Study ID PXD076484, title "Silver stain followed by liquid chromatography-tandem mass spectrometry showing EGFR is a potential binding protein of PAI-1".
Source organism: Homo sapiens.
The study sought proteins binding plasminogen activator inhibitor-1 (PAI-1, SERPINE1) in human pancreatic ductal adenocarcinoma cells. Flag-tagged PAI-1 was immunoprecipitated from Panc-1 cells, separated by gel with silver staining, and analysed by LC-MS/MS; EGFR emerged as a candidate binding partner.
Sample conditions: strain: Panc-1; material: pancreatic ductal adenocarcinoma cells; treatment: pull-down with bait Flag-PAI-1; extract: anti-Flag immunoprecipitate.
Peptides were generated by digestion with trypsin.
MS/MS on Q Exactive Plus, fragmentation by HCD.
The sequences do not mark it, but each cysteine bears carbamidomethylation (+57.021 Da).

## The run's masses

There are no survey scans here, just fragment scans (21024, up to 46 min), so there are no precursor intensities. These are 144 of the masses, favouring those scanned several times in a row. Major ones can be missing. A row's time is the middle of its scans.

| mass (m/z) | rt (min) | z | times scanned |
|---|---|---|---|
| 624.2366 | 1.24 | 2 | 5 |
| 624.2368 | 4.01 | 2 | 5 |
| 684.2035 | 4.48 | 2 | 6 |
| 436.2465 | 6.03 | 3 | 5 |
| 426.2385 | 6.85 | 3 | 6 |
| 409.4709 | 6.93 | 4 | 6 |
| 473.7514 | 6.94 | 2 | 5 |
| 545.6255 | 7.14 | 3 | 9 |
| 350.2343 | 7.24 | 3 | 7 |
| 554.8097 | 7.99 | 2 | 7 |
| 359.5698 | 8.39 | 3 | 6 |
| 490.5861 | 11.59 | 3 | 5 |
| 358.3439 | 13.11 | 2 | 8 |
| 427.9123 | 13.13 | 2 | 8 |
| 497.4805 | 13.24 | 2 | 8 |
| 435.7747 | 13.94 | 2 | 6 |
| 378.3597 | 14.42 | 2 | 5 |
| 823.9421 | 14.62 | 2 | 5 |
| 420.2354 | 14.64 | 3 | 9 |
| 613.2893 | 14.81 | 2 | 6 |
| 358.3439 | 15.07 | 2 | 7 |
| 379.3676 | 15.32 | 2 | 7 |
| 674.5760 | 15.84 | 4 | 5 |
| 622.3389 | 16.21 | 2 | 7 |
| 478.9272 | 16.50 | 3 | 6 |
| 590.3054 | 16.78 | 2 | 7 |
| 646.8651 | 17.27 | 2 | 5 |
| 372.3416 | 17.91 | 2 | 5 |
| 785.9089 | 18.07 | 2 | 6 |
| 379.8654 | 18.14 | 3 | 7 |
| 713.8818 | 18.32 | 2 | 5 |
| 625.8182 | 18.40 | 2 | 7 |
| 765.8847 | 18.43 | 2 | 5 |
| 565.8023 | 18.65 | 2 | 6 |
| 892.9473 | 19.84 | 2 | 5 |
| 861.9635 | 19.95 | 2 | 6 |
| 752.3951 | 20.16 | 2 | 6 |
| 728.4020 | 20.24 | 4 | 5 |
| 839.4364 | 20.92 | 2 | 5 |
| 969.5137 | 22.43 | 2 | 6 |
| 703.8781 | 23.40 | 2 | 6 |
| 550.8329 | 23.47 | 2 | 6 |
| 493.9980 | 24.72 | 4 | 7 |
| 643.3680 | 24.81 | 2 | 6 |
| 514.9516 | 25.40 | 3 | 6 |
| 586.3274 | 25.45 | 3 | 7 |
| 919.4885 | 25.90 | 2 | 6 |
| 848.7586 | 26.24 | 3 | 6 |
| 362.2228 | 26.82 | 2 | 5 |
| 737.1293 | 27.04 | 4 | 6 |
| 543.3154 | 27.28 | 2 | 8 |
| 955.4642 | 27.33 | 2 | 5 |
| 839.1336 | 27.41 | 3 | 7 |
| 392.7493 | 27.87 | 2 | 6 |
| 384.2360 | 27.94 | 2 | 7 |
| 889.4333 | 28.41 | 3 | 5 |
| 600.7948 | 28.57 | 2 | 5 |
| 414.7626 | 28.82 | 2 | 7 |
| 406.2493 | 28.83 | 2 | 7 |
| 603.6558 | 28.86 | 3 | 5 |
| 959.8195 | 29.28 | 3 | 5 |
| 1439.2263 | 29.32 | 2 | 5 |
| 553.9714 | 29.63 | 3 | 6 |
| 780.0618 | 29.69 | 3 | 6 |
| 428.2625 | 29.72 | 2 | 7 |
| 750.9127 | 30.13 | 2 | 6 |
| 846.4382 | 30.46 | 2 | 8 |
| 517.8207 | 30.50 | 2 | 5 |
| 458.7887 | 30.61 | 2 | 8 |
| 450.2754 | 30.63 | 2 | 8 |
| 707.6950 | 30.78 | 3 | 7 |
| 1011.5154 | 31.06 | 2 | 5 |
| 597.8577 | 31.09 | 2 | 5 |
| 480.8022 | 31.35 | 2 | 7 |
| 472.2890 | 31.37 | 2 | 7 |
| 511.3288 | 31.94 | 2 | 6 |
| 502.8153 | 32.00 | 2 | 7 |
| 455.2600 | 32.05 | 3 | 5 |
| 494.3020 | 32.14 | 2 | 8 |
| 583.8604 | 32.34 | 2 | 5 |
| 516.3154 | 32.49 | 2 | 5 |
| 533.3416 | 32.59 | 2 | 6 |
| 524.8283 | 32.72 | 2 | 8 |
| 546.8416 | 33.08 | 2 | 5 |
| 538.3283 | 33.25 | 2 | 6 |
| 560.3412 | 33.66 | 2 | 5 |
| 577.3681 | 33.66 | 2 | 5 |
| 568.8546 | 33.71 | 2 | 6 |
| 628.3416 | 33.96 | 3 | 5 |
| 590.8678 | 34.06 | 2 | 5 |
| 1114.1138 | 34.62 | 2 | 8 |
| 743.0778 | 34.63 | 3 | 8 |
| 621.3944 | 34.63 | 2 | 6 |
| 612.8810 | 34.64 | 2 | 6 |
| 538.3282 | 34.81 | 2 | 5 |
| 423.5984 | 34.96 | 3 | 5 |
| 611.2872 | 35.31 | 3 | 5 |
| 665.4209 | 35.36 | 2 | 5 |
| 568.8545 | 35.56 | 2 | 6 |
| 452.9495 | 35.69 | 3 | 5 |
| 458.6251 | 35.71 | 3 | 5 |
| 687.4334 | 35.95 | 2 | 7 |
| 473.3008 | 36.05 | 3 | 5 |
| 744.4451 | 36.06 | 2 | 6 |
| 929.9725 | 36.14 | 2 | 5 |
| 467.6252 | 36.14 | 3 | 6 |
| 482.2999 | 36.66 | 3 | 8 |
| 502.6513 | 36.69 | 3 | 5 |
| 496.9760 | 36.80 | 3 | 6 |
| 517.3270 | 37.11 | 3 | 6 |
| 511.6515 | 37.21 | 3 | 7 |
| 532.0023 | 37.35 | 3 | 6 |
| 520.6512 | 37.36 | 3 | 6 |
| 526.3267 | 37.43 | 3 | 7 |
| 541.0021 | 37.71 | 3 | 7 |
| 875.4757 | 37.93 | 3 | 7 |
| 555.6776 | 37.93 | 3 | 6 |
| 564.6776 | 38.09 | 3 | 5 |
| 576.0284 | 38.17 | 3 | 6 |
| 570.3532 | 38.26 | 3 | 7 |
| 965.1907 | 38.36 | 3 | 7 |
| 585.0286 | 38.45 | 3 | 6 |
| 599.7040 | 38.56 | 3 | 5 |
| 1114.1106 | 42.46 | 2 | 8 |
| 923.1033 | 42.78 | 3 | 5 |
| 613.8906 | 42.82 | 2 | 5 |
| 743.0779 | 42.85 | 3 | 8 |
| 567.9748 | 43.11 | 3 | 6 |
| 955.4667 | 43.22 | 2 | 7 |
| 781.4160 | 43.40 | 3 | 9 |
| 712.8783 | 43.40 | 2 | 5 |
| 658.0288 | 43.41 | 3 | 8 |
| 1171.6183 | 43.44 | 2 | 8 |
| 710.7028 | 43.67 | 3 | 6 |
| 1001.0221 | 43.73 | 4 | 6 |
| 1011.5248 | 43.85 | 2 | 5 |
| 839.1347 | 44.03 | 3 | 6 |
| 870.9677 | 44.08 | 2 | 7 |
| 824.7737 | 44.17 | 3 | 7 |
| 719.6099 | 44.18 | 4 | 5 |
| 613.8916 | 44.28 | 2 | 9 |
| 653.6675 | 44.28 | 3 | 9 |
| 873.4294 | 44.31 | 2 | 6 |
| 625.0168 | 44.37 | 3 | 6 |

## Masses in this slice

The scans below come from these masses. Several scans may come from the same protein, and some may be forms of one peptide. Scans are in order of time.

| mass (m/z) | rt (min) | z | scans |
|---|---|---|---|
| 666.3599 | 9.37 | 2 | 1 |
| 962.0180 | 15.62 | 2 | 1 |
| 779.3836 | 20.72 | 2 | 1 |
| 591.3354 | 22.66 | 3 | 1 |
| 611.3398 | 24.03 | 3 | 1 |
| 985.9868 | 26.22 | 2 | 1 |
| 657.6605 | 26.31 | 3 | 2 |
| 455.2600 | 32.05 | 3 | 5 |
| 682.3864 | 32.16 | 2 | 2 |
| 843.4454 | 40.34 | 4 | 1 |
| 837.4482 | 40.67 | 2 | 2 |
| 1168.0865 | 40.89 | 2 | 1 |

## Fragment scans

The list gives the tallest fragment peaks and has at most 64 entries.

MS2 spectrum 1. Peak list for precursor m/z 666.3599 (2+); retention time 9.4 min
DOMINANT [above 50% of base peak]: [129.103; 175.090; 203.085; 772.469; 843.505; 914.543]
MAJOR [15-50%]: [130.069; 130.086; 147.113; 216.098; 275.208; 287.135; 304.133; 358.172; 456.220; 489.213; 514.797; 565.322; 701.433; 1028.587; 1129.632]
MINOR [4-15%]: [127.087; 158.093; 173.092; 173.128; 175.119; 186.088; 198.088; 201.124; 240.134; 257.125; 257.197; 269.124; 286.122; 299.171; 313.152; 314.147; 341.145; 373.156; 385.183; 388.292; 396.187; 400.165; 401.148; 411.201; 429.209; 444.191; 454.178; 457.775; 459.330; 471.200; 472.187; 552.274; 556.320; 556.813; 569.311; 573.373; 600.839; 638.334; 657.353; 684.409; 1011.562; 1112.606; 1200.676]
Peak assignments: y1 +K 147.113, y2 +K 275.208, y3 +I 388.292, y4 +A 459.330, y5 +N 573.373, y6 +Q 701.433, y7 +A 772.469, y8 +A 843.505, y9 +A 914.543, y9²⁺ 457.775, y10 +N 1028.587, y10²⁺ 514.797, y11 +T 1129.632, y11²⁺ 565.322, y12 +A 1200.676, y12²⁺ 600.839, b2 +MA 203.085, b3 +T 304.133, b5 +NA 489.213, y1-H2O 129.103, y1-NH3 130.086, y2-H2O 257.197, y6-NH3 684.409, y10-NH3 1011.562, y11-NH3 1112.606, y11-H2O²⁺ 556.320, y11-NH3²⁺ 556.813, b3-H2O 286.122, b4-H2O 400.165, b4-NH3 401.148, b5-H2O 471.200, b5-NH3 472.187, a2 175.090, p-H2O²⁺ 657.353, int(NA-CO) 158.093, int(AT) 173.092, int(NA) 186.088, int(TN-H2O) 198.088, int(TN) 216.098, int(NAA) 257.125, int(ATN-H2O) 269.124, int(ATN) 287.135, int(NAI) 299.171, int(AQN) 314.147, int(ATNA) 358.172, int(AAQN) 385.183
Peptide call: MATNAAAQNAIKK
ID confidence: very high
Protein: Talin-1 (TLN1, Q9Y490)

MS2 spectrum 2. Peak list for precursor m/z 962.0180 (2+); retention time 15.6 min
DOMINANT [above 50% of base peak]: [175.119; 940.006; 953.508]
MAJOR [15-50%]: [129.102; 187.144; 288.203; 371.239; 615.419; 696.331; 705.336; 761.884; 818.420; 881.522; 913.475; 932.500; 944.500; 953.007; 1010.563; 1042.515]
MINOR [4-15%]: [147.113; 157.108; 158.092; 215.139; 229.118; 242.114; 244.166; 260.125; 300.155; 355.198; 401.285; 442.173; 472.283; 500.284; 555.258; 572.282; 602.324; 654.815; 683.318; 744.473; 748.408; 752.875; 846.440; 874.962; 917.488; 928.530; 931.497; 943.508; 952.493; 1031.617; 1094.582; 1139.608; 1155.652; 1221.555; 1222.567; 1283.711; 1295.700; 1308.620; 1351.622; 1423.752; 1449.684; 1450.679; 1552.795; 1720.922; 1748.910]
Peak assignments: y1 +R 175.119, y2 +L 288.203, y3 +L 401.285, y5 +TL 615.419, y7 +HE 881.522, y8 +E 1010.563, y9 +E 1139.608, y11 +GV 1295.700, y12 +Q 1423.752, y13 +E 1552.795, b2 +TL 215.139, b3 +R 371.239, b4 +E 500.284, b8 913.475, b9 +E 1042.515, b11 +HE 1308.620, b11²⁺ 654.815, b12²⁺ +T 705.336, b13²⁺ +L 761.884, b14²⁺ +L 818.420, b15 +L 1748.910, b15²⁺ 874.962, y1-H2O 157.108, y1-NH3 158.092, y14-NH3²⁺ 846.440, b12-H2O²⁺ 696.331, b13-H2O²⁺ 752.875, a2 187.144, a15 1720.922, p-H2O²⁺ 953.007, p-NH3²⁺ 953.508, int(VE) 229.118
Peptide call: TLREQGVEEHETLLLR
ID confidence: very high
Protein: Talin-1 (TLN1, Q9Y490)

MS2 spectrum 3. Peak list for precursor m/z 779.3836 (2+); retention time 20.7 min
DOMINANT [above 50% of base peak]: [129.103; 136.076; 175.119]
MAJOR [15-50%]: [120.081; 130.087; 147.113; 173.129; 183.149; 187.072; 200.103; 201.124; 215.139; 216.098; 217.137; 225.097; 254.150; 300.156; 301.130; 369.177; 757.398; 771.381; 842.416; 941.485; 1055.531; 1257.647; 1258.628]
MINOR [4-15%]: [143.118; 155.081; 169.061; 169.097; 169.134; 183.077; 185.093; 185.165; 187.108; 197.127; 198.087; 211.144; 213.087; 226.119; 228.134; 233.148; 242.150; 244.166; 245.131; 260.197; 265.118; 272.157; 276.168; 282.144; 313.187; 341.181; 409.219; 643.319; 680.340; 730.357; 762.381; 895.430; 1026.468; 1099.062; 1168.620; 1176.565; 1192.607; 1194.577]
Peak assignments: y2 +LT 233.148, y6 730.357, b2 +EG 187.072, b3 +I 300.156, b11 1194.577, y2-H2O 215.139, b2-H2O 169.061, b3-H2O 282.144, b4-H2O 369.177, b11-H2O 1176.565, a3 272.157
Peptide call: EGISQEALHTQMLT
ID confidence: high
Protein: Talin-1 (TLN1, Q9Y490)

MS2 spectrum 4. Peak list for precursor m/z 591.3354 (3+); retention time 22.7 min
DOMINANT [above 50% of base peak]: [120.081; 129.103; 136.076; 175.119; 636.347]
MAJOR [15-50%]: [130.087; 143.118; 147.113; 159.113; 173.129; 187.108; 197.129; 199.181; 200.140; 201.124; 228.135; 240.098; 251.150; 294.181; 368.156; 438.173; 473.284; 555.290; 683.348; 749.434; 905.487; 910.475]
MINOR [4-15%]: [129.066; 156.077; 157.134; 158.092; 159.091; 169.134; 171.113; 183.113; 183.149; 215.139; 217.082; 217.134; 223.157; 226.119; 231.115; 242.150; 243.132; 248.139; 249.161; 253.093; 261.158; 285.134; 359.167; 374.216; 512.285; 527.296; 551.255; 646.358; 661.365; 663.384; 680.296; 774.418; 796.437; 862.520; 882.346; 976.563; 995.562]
Peak assignments: y1 +R 175.119, y3 +QA 374.216, y4 +V 473.284, y5 +Y 636.347, y6 +L 749.434, y7 +L 862.520, y8 +N 976.563, b3 +SRD 359.167, b5 +PV 555.290, b6 +Q 683.348, b7 +L 796.437, b8 +N 910.475, b9²⁺ +L 512.285, y1-NH3 158.092, a5 527.296, Imm-Y 136.076
Peptide call: SRDPVQLNLLYVQAR
ID confidence: very high
Protein: Talin-1 (TLN1, Q9Y490) (or a close relative)

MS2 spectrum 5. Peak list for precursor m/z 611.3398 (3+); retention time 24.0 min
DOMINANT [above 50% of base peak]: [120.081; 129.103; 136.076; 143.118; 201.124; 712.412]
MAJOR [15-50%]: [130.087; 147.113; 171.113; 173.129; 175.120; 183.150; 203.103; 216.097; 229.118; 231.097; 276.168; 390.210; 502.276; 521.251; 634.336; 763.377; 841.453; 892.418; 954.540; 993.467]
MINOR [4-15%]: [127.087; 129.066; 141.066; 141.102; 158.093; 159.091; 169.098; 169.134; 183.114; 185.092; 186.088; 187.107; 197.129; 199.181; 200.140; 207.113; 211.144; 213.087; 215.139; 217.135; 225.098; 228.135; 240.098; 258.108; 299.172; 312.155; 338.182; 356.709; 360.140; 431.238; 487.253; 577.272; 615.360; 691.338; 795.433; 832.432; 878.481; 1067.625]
Peak assignments: y1 +R 175.120, y4 +NAA 431.238, y5 +A 502.276, y6 +L 615.360, y7 +P 712.412, y7²⁺ 356.709, y8 +E 841.453, y9 +I 954.540, y10 +L 1067.625, b2 +AV 171.113, b3 +Q 299.172, b8 878.481, y1-NH3 158.093, a2 143.118, int(ISH) 338.182
Peptide call: AVQEISHLIEPLANAAR
ID confidence: very high
Protein: Talin-1 (TLN1, Q9Y490)

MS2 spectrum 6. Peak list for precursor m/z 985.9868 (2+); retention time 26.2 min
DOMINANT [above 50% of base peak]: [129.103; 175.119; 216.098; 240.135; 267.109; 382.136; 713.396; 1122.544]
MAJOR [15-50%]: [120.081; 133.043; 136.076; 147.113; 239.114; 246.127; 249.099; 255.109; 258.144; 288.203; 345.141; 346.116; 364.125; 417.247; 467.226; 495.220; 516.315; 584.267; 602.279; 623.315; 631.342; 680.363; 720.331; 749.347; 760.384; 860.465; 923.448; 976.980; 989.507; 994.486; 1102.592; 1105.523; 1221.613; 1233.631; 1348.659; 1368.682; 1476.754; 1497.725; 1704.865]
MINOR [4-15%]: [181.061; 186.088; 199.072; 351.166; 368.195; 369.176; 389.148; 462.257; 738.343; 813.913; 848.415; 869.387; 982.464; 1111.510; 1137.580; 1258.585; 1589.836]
Peak assignments: y1 +R 175.119, y2 +L 288.203, y3 +E 417.247, y6 +PAQ 713.396, y7 +F 860.465, y8 +E 989.507, y9 +L 1102.592, y10 +M 1233.631, y11 +D 1348.659, y12 +K 1476.754, y13 +L 1589.836, y14 +D 1704.865, b2 +HE 267.109, b3 +D 382.136, b4 +L 495.220, b5 +K 623.315, b6 +D 738.343, b7 +M 869.387, b8 +L 982.464, b9 +E 1111.510, b10 +F 1258.585, b2-H2O 249.099, b3-H2O 364.125, b6-H2O 720.331, a2 239.114, a4 467.226, p-H2O²⁺ 976.980, Imm-F 120.081
Peptide call: HEDLKDMLEFPAQELR
ID confidence: very high
Protein: Transcription elongation factor SPT5 (SUPT5H, O00267)
Likely interfering peptide: ANCIDSTASAEAVFASEVK/2 at m/z 985.47, with y1 147.113, b2 186.088, b3 346.116, y4 462.257, y6 680.363, y11 1137.580

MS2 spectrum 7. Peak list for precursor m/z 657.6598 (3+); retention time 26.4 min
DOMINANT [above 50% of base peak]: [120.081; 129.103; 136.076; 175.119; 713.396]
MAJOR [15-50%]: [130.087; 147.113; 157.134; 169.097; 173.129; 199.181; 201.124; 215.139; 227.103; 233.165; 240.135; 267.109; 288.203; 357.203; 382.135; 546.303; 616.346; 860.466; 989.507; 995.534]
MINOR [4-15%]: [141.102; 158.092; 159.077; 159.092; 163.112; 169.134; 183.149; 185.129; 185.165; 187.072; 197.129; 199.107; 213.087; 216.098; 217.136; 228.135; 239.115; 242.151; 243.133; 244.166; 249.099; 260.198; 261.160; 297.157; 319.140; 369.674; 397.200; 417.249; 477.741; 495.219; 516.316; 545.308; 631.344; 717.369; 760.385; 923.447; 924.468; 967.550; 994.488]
Same neutral mass as scan 6, in a different charge state and at about the same time. The peaks in common include scan 6's b3, b4, y1, y2, y3, y6, y7 and y8.
Peak assignments: y1 +R 175.119, y2 +L 288.203, y3 +E 417.249, y4 +Q 545.308, y5 +A 616.346, y6 +P 713.396, y6²⁺ 357.203, y7 +F 860.466, y8 +E 989.507, b2 +HE 267.109, b3 +D 382.135, b4 +L 495.219, b6²⁺ +KD 369.674, y1-NH3 158.092, b2-H2O 249.099, a2 239.115, int(PAQ) 297.157, Imm-F 120.081
Peptide call: HEDLKDMLEFPAQELR
ID confidence: very high
Protein: Transcription elongation factor SPT5 (SUPT5H, O00267)

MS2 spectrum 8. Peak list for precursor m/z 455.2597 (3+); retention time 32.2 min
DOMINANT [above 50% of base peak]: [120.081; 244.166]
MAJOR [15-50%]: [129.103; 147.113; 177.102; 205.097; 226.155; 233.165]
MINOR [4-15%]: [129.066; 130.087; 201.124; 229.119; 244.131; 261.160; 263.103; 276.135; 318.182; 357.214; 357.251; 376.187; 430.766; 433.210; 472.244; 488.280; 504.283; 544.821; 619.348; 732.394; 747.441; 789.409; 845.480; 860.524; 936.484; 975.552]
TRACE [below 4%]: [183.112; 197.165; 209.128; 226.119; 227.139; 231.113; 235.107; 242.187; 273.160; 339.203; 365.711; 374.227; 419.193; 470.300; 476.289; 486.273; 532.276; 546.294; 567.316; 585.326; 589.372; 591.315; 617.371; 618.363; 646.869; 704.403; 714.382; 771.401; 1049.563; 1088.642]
Peak assignments: y1 +K 147.113, y2 +P 244.166, y3 +L 357.251, y5 +DF 619.348, y6 +K 747.441, y6²⁺ 374.227, y7 +L 860.524, y7²⁺ 430.766, y8 +D 975.552, y8²⁺ 488.280, y9 +L 1088.642, y9²⁺ 544.821, y11²⁺ +GF 646.869, b2 +AG 129.066, b3 +F 276.135, y1-H2O 129.103, y1-NH3 130.087, y2-H2O 226.155, y2-NH3 227.139, y6-NH3²⁺ 365.711, int(GF-CO) 177.102, int(LD-CO) 201.124, int(GF) 205.097, int(LD) 229.119, int(FL-CO) 233.165, int(DF-CO) 235.107, int(LK) 242.187, int(KD) 244.131, int(FL) 261.160, int(DF) 263.103, int(GFL) 318.182, int(DLK) 357.214, int(FLD) 376.187, int(GFLD) 433.210, int(LDLK) 470.300, int(DLKD) 472.244, int(LKDF) 504.283, Imm-F 120.081
Peptide call: AGFLDLKDFLPK
ID confidence: very high
Protein: Talin-1 (TLN1, Q9Y490)

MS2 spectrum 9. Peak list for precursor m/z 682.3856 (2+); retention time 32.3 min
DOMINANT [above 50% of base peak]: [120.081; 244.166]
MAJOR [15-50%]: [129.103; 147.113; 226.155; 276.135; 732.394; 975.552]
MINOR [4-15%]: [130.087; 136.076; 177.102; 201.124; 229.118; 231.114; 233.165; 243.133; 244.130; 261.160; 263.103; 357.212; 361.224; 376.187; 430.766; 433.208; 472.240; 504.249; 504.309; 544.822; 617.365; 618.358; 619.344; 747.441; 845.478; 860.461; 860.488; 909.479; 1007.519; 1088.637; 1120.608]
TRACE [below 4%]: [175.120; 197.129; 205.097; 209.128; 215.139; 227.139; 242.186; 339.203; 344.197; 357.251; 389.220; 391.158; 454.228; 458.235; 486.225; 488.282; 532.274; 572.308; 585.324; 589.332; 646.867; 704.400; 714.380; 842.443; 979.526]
The same neutral mass as scan 8, at another charge and at about the same time. Recurring here: that scan's y5, y6, y7²⁺, y8, y8²⁺, y9, y9²⁺ and y11²⁺.
Peak assignments: y1 +K 147.113, y2 +P 244.166, y3 +L 357.251, y5 +DF 619.344, y6 +K 747.441, y7²⁺ +L 430.766, y8 +D 975.552, y8²⁺ 488.282, y9 +L 1088.637, y9²⁺ 544.822, y10²⁺ +F 618.358, y11²⁺ +G 646.867, b3 +AGF 276.135, b4 +L 389.220, b5 +D 504.249, b8 +LKD 860.461, b9 +F 1007.519, b10 +L 1120.608, y1-H2O 129.103, y1-NH3 130.087, y2-H2O 226.155, y2-NH3 227.139, b8-H2O 842.443, a4 361.224, a9 979.526, int(GF-CO) 177.102, int(LD-CO) 201.124, int(GF) 205.097, int(LD) 229.118, int(FL-CO) 233.165, int(LK) 242.186, int(KD) 244.130, int(FL) 261.160, int(DF) 263.103, int(DLK) 357.212, int(FLD) 376.187, int(GFLD) 433.208, int(DLKD) 472.240, Imm-F 120.081
Peptide call: AGFLDLKDFLPK
ID confidence: very high
Protein: Talin-1 (TLN1, Q9Y490)

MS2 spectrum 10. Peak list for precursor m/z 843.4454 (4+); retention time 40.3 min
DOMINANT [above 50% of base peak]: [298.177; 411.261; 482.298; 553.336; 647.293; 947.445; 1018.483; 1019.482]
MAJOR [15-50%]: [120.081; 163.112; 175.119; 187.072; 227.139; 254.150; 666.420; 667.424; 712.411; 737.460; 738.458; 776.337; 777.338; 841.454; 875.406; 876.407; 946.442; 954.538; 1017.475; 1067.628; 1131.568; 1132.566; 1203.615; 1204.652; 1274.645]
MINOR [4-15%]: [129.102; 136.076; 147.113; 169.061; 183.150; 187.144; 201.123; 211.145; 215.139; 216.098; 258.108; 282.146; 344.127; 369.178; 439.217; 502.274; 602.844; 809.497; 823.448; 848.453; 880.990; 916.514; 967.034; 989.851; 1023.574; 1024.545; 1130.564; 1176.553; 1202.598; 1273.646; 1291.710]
Compared with scan 5, the neutral mass is about 1538.75 Da heavier. Shared peaks include that scan's y1, y5, y7, y8, y9 and y10.
Peak assignments: y1 +R 175.119, y5 502.274, y7 +PL 712.411, y8 +E 841.454, y9 +I 954.538, y10 +L 1067.628, y11²⁺ +H 602.844, y12 +S 1291.710, y16²⁺ 880.990, y17²⁺ +A 916.514, y18²⁺ +T 967.034, y19²⁺ +L 1023.574, y23³⁺ 848.453, y28³⁺ 1024.545, b2 +EG 187.072, y8-H2O 823.448, b2-H2O 169.061, b3-H2O 282.146, b4-H2O 369.178
Peptide call: EGISQEALHTQMLTAVQEISHLIEPLANAAR
ID confidence: very high
Protein: Talin-1 (TLN1, Q9Y490)

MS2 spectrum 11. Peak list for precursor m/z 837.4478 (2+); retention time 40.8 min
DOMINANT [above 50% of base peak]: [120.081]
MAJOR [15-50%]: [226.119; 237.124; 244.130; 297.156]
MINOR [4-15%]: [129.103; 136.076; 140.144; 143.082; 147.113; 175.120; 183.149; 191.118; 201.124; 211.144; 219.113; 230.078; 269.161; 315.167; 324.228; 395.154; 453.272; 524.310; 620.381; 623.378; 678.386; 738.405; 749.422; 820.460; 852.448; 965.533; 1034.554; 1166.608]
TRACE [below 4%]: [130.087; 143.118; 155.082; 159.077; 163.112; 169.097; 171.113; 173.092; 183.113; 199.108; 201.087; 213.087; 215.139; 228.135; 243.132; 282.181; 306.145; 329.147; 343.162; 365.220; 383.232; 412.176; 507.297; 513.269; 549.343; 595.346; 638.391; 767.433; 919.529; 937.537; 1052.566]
Peak assignments: y2 +FA 237.124, b2 +AA 143.082, b3 +T 244.130, b4 +A 315.167, b7 +PLL 638.391, b8 +E 767.433, b10 +AV 937.537, b11 +D 1052.566, b12 +N 1166.608, y2-H2O 219.113, b3-H2O 226.119, b4-H2O 297.156, b6-H2O 507.297, b7-H2O 620.381, b8-H2O 749.422, b9-H2O 820.460, b10-H2O 919.529, b11-H2O 1034.554, int(AV-CO) 143.118, int(AT-H2O) 155.082, int(SA) 159.077, int(AP) 169.097, int(AV) 171.113, int(AT) 173.092, int(LS-H2O) 183.113, int(PL-CO) 183.149, int(EA) 201.087, int(LS) 201.124, int(PL) 211.144, int(LE-CO) 215.139, int(NL) 228.135, int(DN) 230.078, int(LE) 243.132, int(APL) 282.181, int(SAF) 306.145, int(PLL) 324.228, int(VDN) 329.147, int(DNL) 343.162, int(TAPL) 383.232, int(PLLE) 453.272, int(PLLEA) 524.310, int(PLLEAV) 623.378, Imm-F 120.081
Peptide call: AATAPLLEAVDNLSAFA
ID confidence: high
Protein: Talin-1 (TLN1, Q9Y490)

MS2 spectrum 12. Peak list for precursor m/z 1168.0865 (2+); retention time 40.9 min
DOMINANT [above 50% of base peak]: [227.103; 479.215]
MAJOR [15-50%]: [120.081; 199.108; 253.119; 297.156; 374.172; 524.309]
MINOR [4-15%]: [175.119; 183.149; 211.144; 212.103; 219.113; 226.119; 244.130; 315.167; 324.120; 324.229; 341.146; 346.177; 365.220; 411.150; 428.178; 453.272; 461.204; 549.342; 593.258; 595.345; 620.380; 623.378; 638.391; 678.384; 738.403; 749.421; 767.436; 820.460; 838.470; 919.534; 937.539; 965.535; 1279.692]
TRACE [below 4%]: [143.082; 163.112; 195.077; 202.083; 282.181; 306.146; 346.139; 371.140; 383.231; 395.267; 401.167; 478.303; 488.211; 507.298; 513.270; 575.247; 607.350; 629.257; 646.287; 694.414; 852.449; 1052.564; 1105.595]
Relative to scan 11, the neutral mass is about 661.28 Da heavier. Recurring here: that scan's b2, b3, b4, b7, b8, b10 and b11.
Peak assignments: y2 +FS 253.119, y4 +PE 479.215, y5 +N 593.258, b2 +AA 143.082, b3 +T 244.130, b4 +A 315.167, b7 +PLL 638.391, b8 +E 767.436, b9 +A 838.470, b10 +V 937.539, b11 +D 1052.564, b13 +NL 1279.692, y4-H2O 461.204, y5-H2O 575.247, b3-H2O 226.119, b4-H2O 297.156, b6-H2O 507.298, b7-H2O 620.380, b8-H2O 749.421, b9-H2O 820.460, b10-H2O 919.534, int(APL) 282.181, int(SAF) 306.146, int(PLL) 324.229, int(NPE) 341.146, int(PEF) 374.172, int(TAPL) 383.231, int(APLL) 395.267, int(SNPE) 428.178, int(PLLE) 453.272, int(PLLEA) 524.309, int(PLLEAV) 623.378, Imm-F 120.081
Peptide call: AATAPLLEAVDNLSAFASNPEFS
ID confidence: high
Protein: Talin-1 (TLN1, Q9Y490)

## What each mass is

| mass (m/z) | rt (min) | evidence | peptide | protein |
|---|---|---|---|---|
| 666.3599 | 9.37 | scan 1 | MATNAAAQNAIKK | TLN1 |
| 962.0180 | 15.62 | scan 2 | TLREQGVEEHETLLLR | TLN1 |
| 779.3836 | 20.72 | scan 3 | EGISQEALHTQMLT | TLN1 |
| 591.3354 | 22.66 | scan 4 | SRDPVQLNLLYVQAR | TLN1 (or a close relative) |
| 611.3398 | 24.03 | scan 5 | AVQEISHLIEPLANAAR | TLN1 |
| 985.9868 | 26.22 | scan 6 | HEDLKDMLEFPAQELR | SUPT5H |
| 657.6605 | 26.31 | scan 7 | HEDLKDMLEFPAQELR | SUPT5H |
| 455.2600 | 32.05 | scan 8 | AGFLDLKDFLPK | TLN1 |
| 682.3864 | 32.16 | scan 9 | AGFLDLKDFLPK | TLN1 |
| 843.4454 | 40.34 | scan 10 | EGISQEALHTQMLTAVQEISHLIEPLANAAR | TLN1 |
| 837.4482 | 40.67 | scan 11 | AATAPLLEAVDNLSAFA | TLN1 |
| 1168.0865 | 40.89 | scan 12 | AATAPLLEAVDNLSAFASNPEFS | TLN1 |

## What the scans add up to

- Scans 1, 2, 3, 4, 5, 8, 9, 10, 11 and 12: 9 peptides of Talin-1 (TLN1, Q9Y490). These scans cover residues 179-194, 206-220, 257-268, 899-911, 1560-1582 and 1691-1721 of its 2541 residues. 1 of the peptides could also come from a close relative.